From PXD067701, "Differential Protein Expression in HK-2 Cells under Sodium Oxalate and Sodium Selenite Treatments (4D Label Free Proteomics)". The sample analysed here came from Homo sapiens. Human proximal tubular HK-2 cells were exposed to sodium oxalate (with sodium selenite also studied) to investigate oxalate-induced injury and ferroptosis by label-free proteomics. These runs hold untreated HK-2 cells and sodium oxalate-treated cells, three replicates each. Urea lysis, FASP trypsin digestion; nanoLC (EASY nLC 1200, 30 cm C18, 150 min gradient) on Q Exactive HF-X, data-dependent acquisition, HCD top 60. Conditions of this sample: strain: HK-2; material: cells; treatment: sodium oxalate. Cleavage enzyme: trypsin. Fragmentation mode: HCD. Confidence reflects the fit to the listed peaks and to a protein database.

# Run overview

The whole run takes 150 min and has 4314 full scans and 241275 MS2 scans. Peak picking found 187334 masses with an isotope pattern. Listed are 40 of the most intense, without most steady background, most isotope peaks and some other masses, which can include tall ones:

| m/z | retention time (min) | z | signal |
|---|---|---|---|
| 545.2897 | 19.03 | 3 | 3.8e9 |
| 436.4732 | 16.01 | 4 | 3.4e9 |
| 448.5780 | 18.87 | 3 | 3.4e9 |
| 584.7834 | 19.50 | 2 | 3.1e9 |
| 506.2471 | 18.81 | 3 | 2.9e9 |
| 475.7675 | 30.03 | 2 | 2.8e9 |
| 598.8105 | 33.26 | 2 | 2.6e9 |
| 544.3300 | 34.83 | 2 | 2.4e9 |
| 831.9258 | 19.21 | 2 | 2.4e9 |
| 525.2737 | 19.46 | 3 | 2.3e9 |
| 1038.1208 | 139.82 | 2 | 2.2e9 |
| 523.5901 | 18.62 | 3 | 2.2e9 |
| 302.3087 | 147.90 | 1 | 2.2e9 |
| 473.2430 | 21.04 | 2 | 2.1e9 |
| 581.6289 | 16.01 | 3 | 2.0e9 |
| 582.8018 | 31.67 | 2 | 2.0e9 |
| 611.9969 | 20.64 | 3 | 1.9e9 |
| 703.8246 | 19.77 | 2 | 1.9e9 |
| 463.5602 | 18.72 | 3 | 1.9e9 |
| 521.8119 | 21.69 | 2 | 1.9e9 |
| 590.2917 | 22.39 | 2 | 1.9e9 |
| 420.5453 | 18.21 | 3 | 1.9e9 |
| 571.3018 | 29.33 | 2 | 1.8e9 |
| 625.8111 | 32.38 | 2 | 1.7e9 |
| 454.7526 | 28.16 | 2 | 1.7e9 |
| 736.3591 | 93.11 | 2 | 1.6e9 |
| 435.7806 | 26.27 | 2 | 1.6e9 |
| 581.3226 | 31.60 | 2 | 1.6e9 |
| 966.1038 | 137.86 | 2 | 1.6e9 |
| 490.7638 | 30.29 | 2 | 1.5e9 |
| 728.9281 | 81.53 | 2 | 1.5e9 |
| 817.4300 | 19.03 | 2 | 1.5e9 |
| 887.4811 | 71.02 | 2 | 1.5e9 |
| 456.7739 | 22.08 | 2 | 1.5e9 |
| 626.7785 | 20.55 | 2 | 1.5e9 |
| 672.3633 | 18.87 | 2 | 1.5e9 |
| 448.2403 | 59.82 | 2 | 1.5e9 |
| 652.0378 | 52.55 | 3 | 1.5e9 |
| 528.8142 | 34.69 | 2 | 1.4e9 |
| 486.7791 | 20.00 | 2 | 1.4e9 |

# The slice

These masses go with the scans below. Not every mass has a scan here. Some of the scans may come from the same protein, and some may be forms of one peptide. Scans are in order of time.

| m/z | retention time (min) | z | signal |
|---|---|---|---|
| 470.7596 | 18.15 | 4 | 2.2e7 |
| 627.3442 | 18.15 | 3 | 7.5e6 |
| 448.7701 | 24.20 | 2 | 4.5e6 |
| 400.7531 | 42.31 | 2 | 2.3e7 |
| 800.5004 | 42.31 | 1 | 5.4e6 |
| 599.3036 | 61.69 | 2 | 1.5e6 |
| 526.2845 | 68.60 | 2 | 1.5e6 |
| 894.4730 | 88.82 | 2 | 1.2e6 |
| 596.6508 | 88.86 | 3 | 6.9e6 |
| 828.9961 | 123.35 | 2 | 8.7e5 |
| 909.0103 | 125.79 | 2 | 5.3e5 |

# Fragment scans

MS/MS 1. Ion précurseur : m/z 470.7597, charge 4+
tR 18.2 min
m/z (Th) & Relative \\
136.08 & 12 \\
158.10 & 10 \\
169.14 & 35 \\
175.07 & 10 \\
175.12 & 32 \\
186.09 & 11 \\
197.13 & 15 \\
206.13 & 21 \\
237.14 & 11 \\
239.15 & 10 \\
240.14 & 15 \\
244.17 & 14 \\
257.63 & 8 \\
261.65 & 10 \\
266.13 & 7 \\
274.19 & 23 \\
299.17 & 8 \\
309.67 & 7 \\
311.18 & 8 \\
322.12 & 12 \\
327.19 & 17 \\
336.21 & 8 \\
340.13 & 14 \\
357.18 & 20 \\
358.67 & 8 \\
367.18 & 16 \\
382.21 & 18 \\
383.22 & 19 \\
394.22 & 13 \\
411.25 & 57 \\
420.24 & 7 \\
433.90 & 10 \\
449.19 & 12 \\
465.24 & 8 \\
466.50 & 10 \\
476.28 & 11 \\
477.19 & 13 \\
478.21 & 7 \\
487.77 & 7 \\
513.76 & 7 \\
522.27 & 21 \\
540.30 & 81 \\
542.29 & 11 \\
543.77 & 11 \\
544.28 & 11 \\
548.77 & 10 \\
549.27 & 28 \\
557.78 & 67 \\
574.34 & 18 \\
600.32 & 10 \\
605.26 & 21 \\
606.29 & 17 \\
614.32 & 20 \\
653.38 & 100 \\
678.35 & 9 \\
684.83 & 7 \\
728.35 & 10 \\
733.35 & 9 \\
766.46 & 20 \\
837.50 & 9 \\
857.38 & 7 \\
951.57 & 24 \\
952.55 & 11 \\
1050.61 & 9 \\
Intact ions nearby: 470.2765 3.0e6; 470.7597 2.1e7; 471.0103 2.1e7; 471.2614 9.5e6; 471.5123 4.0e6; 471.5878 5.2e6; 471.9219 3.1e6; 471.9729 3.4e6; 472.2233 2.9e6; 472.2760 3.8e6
Assigned peaks:
175.12,y1
274.19,y2
411.25,y3
206.13,y3++
540.30,y4
653.38,y5
327.19,y5++
766.46,y6
837.50,y7
476.28,y8++
1050.61,y9
574.34,y10++
383.22,y10+++
420.24,y14++++
340.13,b3
477.19,b4
605.26,b5
733.35,b6
367.18,b6++
465.24,b8++
557.78,b10++
614.32,b11++
158.10,y1-NH3
394.22,y3-NH3
261.65,y4-H2O++
322.12,b3-H2O
358.67,b6-NH3++
548.77,b10-H2O++
549.27,b10-NH3++
175.07,a2
449.19,a4
466.50,precursor-NH3++++
169.14,internal PV-CO
186.09,internal NA
197.13,internal PV
237.14,internal HV
299.17,internal NAI
311.18,internal PVN
382.21,internal PVNA
Plausible peptides:
1) DSHHQKPVNAIIEHVR (very high)
Protein: Staphylococcal nuclease domain-containing protein 1 (SND1, Q7KZF4)

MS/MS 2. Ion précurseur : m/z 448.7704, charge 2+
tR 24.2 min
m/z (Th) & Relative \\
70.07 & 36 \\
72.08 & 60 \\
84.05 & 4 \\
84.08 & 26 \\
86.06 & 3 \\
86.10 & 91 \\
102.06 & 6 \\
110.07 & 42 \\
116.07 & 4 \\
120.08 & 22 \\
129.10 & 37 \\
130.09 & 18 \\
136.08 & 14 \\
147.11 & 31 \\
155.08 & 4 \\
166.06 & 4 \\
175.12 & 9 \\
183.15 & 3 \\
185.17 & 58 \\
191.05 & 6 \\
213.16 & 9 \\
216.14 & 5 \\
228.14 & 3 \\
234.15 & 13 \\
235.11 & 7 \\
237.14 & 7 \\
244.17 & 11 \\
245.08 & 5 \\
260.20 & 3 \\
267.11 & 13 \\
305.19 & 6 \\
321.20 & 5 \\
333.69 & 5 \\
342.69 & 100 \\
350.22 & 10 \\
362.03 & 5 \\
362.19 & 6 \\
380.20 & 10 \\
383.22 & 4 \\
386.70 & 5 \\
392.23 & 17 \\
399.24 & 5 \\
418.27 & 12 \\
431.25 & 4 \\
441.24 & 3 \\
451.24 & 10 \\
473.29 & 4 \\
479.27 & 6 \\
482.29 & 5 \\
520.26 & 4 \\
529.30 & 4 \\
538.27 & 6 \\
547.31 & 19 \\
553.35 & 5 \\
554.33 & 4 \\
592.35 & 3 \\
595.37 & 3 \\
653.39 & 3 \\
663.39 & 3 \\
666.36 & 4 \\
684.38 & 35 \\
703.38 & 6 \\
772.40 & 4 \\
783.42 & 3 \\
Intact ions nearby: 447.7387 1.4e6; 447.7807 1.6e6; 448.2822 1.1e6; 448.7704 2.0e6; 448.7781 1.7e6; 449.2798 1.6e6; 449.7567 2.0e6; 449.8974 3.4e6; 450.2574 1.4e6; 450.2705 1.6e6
Assigned peaks:
147.11,y1
234.15,y2
418.27,y4
547.31,y5
684.38,y6
342.69,y6++
392.23,y7++
213.16,b2
350.22,b3
479.27,b4
663.39,b6
129.10,y1-H2O
130.09,y1-NH3
216.14,y2-H2O
529.30,y5-H2O
666.36,y6-H2O
333.69,y6-H2O++
383.22,y7-H2O++
185.17,a2
237.14,internal VH
267.11,internal HE
451.24,internal HEAL
72.08,imm. V
84.05,imm. E-H2O
84.08,imm. K-NH3
86.10,imm. L/I
102.06,imm. E
110.07,imm. H
Plausible peptides:
1) LVHEALSK (moderate)

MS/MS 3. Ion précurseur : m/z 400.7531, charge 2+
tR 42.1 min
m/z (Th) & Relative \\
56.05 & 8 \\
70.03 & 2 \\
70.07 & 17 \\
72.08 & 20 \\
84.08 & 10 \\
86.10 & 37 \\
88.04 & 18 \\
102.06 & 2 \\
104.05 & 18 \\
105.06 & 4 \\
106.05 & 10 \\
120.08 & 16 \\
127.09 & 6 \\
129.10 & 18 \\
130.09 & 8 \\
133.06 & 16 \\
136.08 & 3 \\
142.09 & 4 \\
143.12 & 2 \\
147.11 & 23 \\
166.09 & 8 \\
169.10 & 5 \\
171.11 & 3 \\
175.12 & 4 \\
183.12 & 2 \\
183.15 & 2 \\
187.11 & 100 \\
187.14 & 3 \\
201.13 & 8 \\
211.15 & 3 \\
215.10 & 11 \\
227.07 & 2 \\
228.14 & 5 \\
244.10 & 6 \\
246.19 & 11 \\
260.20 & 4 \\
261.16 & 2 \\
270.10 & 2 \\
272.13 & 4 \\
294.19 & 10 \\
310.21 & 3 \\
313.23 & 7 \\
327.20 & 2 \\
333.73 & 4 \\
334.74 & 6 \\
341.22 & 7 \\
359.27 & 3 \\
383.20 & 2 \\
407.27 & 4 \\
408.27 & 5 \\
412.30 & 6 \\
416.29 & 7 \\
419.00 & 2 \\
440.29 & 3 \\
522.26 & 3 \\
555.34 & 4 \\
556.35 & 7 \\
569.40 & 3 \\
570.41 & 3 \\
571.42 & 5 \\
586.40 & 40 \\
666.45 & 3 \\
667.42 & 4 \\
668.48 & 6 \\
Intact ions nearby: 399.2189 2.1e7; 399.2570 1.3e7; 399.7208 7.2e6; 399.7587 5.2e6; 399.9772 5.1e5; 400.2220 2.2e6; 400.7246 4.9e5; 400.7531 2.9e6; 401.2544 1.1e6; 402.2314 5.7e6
Assigned peaks:
147.11,y1
246.19,y2
359.27,y3
416.29,y4
586.40,y6
215.10,b2
272.13,b3
129.10,y1-H2O
130.09,y1-NH3
88.04,a1
187.11,a2
143.12,internal GL-CO
171.11,internal GL
228.14,internal GLG
327.20,internal VGLG
341.22,internal GLGL
72.08,imm. V
84.08,imm. K-NH3
86.10,imm. L/I
Plausible peptides:
1) DVGLGLVK (very high)
Protein: Staphylococcal nuclease domain-containing protein 1 (SND1, Q7KZF4)

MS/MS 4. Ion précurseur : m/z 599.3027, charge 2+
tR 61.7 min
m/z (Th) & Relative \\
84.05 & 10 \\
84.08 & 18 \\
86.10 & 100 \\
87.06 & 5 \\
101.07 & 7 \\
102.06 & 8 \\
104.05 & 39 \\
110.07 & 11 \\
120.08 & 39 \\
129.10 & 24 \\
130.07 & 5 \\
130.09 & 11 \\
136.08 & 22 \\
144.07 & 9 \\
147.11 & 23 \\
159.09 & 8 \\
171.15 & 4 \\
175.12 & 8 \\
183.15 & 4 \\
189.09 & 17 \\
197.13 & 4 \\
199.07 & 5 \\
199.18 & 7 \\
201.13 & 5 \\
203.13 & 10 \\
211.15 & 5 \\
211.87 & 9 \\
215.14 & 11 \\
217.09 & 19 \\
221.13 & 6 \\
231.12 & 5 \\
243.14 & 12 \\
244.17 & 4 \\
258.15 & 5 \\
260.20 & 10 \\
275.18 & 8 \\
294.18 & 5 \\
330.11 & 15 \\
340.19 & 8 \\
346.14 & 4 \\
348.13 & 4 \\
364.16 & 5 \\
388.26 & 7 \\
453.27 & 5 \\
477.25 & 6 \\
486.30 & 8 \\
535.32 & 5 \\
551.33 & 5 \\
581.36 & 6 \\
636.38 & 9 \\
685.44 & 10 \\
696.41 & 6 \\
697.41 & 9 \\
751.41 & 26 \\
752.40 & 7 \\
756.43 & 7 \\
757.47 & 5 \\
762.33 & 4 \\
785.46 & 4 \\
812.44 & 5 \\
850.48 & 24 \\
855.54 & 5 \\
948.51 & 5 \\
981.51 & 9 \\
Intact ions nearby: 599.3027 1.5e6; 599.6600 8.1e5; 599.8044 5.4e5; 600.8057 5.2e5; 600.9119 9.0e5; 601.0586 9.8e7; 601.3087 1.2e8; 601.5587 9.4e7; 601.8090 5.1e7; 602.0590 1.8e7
Assigned peaks:
147.11,y1
275.18,y2
388.26,y3
535.32,y4
636.38,y5
751.41,y6
850.48,y7
981.51,y8
217.09,b2
348.13,b3
129.10,y1-H2O
130.09,y1-NH3
258.15,y2-NH3
199.07,b2-H2O
330.11,b3-H2O
189.09,a2
203.13,internal MV-CO
231.12,internal MV
346.14,internal DTF-H2O
364.16,internal DTF
84.05,imm. Q-NH3
84.08,imm. K-NH3
86.10,imm. L/I
101.07,imm. Q
104.05,imm. M
120.08,imm. F
Plausible peptides:
1) DTMVDTFLQK (very high)
Protein: Polyamine-modulated factor 1 (PMF1, Q6P1K2)

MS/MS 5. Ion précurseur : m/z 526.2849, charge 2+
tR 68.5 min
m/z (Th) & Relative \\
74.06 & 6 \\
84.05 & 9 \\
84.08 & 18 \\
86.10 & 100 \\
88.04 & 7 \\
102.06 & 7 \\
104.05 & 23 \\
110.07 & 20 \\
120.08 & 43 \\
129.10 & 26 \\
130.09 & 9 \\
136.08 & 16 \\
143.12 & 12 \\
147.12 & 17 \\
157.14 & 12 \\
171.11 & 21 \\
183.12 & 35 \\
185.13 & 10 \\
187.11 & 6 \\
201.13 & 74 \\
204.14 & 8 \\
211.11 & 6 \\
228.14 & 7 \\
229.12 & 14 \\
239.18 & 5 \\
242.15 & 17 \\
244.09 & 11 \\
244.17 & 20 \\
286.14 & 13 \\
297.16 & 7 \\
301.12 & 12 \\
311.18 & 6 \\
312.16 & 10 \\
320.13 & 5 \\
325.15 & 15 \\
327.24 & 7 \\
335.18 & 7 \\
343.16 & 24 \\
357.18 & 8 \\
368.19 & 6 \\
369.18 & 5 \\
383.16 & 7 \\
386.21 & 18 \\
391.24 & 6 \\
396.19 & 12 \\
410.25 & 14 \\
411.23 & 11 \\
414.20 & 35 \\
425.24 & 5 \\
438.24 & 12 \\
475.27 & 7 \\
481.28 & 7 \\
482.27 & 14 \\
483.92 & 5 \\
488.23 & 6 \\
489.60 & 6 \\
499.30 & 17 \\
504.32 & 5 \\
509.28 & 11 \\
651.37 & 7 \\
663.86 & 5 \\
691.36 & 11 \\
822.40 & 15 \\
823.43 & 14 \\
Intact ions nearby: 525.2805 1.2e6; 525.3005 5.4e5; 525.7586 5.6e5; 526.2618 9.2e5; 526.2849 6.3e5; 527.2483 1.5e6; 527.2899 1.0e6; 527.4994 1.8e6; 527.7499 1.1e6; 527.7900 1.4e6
Assigned peaks:
147.12,y1
244.17,y2
391.24,y3
504.32,y4
651.37,y5
823.43,y7
229.12,b2
129.10,y1-H2O
130.09,y1-NH3
211.11,b2-H2O
383.16,b4-H2O
102.06,a1
201.13,a2
84.05,imm. E-H2O
84.08,imm. K-NH3
86.10,imm. L/I
88.04,imm. D
120.08,imm. F
Plausible peptides:
1) EVDGFLFPK (high)
Protein: Sterol 26-hydroxylase, mitochondrial (CYP27A1, Q02318)

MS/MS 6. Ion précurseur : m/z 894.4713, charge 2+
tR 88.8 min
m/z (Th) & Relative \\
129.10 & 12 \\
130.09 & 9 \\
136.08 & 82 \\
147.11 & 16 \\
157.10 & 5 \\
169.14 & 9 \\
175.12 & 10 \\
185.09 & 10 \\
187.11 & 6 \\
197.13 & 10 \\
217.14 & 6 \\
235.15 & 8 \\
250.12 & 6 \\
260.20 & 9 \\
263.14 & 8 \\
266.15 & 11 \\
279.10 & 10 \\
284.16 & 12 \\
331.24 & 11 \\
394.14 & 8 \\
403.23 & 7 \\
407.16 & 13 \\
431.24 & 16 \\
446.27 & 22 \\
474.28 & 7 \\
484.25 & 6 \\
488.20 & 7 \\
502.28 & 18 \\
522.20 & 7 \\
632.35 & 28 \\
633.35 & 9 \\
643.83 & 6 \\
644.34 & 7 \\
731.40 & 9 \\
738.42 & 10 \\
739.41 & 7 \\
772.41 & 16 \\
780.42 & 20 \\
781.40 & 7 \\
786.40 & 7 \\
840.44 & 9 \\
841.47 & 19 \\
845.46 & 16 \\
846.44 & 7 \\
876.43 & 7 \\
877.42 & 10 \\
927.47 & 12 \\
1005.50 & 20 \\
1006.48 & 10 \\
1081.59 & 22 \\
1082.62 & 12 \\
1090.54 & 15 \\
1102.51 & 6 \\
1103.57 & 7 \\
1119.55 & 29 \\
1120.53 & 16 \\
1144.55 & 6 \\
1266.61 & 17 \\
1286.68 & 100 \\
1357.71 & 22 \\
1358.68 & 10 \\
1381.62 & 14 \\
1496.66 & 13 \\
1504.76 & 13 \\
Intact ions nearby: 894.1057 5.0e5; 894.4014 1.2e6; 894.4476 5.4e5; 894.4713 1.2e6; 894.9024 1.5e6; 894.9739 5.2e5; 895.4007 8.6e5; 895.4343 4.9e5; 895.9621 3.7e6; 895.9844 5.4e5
Assigned peaks:
175.12,y1
780.42,y6
927.47,y7
1090.54,y8
1286.68,y10
643.83,y10++
1357.71,y11
1504.76,y12
185.09,b2
284.16,b3
431.24,b4
502.28,b5
266.15,b3-H2O
484.25,b5-H2O
157.10,a2
474.28,a5
136.08,imm. Y
644.34,y10++ M+1
Plausible peptides:
1) SPVFAPVYFPEELHR (very high)
Protein: Heme oxygenase 1 (HMOX1, P09601)

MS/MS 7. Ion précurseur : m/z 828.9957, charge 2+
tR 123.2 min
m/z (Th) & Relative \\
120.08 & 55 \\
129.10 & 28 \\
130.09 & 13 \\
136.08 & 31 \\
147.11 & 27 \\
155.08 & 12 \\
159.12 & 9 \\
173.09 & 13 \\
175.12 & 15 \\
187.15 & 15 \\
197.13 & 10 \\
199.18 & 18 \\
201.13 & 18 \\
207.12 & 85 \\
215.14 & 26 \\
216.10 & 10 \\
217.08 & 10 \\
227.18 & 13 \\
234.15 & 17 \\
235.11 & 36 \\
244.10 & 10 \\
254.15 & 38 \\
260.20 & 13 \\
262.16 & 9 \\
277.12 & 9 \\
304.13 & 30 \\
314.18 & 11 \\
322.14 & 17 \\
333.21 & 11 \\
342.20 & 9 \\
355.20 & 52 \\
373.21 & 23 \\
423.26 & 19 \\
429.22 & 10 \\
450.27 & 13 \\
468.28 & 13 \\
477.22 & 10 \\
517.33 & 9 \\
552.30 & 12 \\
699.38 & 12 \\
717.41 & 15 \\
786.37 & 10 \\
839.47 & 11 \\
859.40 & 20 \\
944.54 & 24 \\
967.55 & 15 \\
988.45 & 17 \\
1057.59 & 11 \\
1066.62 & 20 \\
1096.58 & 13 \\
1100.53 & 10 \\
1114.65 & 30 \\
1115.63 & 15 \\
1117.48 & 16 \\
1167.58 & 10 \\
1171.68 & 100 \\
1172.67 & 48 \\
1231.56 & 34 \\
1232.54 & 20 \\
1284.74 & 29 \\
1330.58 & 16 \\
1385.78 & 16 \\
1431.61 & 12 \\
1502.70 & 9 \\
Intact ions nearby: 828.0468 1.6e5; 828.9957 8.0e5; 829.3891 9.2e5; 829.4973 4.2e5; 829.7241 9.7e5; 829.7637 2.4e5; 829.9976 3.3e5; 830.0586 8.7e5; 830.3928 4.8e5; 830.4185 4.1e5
Assigned peaks:
147.11,y1
234.15,y2
333.21,y3
517.33,y5
717.41,y7
944.54,y9
1114.65,y11
1171.68,y12
1284.74,y13
1385.78,y14
173.09,b2
373.21,b4
129.10,y1-H2O
130.09,y1-NH3
155.08,b2-H2O
254.15,b3-H2O
468.28,b5-H2O
Plausible peptides:
1) ATVTIGGINIAEALVSK (very high)
Protein: Staphylococcal nuclease domain-containing protein 1 (SND1, Q7KZF4)

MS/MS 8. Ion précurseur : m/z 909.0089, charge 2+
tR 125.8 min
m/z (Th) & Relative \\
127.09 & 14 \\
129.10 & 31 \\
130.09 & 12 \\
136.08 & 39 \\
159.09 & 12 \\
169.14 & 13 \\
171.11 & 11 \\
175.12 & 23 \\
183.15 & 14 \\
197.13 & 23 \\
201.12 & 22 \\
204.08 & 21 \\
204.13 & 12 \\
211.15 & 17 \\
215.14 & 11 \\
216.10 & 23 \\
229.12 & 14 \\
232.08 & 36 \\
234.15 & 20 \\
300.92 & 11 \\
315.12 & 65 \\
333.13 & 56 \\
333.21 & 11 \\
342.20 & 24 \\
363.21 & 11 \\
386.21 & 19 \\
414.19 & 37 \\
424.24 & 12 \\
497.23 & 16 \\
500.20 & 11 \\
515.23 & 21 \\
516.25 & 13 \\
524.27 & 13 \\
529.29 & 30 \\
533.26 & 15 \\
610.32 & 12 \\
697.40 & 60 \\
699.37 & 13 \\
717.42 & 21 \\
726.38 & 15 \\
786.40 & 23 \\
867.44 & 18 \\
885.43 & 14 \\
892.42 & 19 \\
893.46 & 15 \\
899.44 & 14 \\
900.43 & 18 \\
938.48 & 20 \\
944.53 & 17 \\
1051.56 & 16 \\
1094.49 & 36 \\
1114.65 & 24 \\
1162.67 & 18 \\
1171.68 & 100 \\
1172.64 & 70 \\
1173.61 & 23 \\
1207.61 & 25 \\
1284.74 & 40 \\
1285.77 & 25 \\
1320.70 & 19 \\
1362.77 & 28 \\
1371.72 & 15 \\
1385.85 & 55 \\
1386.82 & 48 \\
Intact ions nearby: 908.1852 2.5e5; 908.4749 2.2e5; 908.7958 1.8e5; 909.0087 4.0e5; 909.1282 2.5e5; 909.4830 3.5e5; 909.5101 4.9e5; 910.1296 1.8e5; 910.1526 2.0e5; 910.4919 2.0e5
Relative to scan 7, this peptide measures about 160.03 Da heavier. Recurring here: scan 7's y2, y3, y7, y9, y11, y12 and y13. Moved by the same mass: that scan's b2 to 333.13 (b3 here).
Assigned peaks:
234.15,y2
333.21,y3
717.42,y7
944.53,y9
1114.65,y11
1171.68,y12
1284.74,y13
232.08,b2
333.13,b3
129.10,y1-H2O
130.09,y1-NH3
315.12,b3-H2O
515.23,b5-H2O
204.08,a2
Plausible peptides:
1) C[+57.0215]ATVTIGGINIAEALVSK (very high)
Protein: Staphylococcal nuclease domain-containing protein 1 (SND1, Q7KZF4)

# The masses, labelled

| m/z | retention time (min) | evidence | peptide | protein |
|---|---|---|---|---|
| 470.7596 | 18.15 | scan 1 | DSHHQKPVNAIIEHVR | SND1 |
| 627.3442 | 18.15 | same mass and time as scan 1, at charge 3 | DSHHQKPVNAIIEHVR | SND1 |
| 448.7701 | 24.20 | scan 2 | LVHEALSK (uncertain) | - |
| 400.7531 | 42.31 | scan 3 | DVGLGLVK | SND1 |
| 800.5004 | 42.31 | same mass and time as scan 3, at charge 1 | DVGLGLVK | SND1 |
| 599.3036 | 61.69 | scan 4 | DTMVDTFLQK | PMF1 |
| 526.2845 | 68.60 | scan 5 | EVDGFLFPK | CYP27A1 |
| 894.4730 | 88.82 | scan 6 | SPVFAPVYFPEELHR | HMOX1 |
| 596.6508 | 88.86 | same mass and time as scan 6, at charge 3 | SPVFAPVYFPEELHR | HMOX1 |
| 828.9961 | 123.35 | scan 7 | ATVTIGGINIAEALVSK | SND1 |
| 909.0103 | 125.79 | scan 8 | C[+57.0215]ATVTIGGINIAEALVSK | SND1 |

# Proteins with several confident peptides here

- Scans 1, 3, 7 and 8: 4 peptides of Staphylococcal nuclease domain-containing protein 1 (SND1, Q7KZF4). These scans cover residues 188-203, 440-457 and 850-857 of its 910 residues.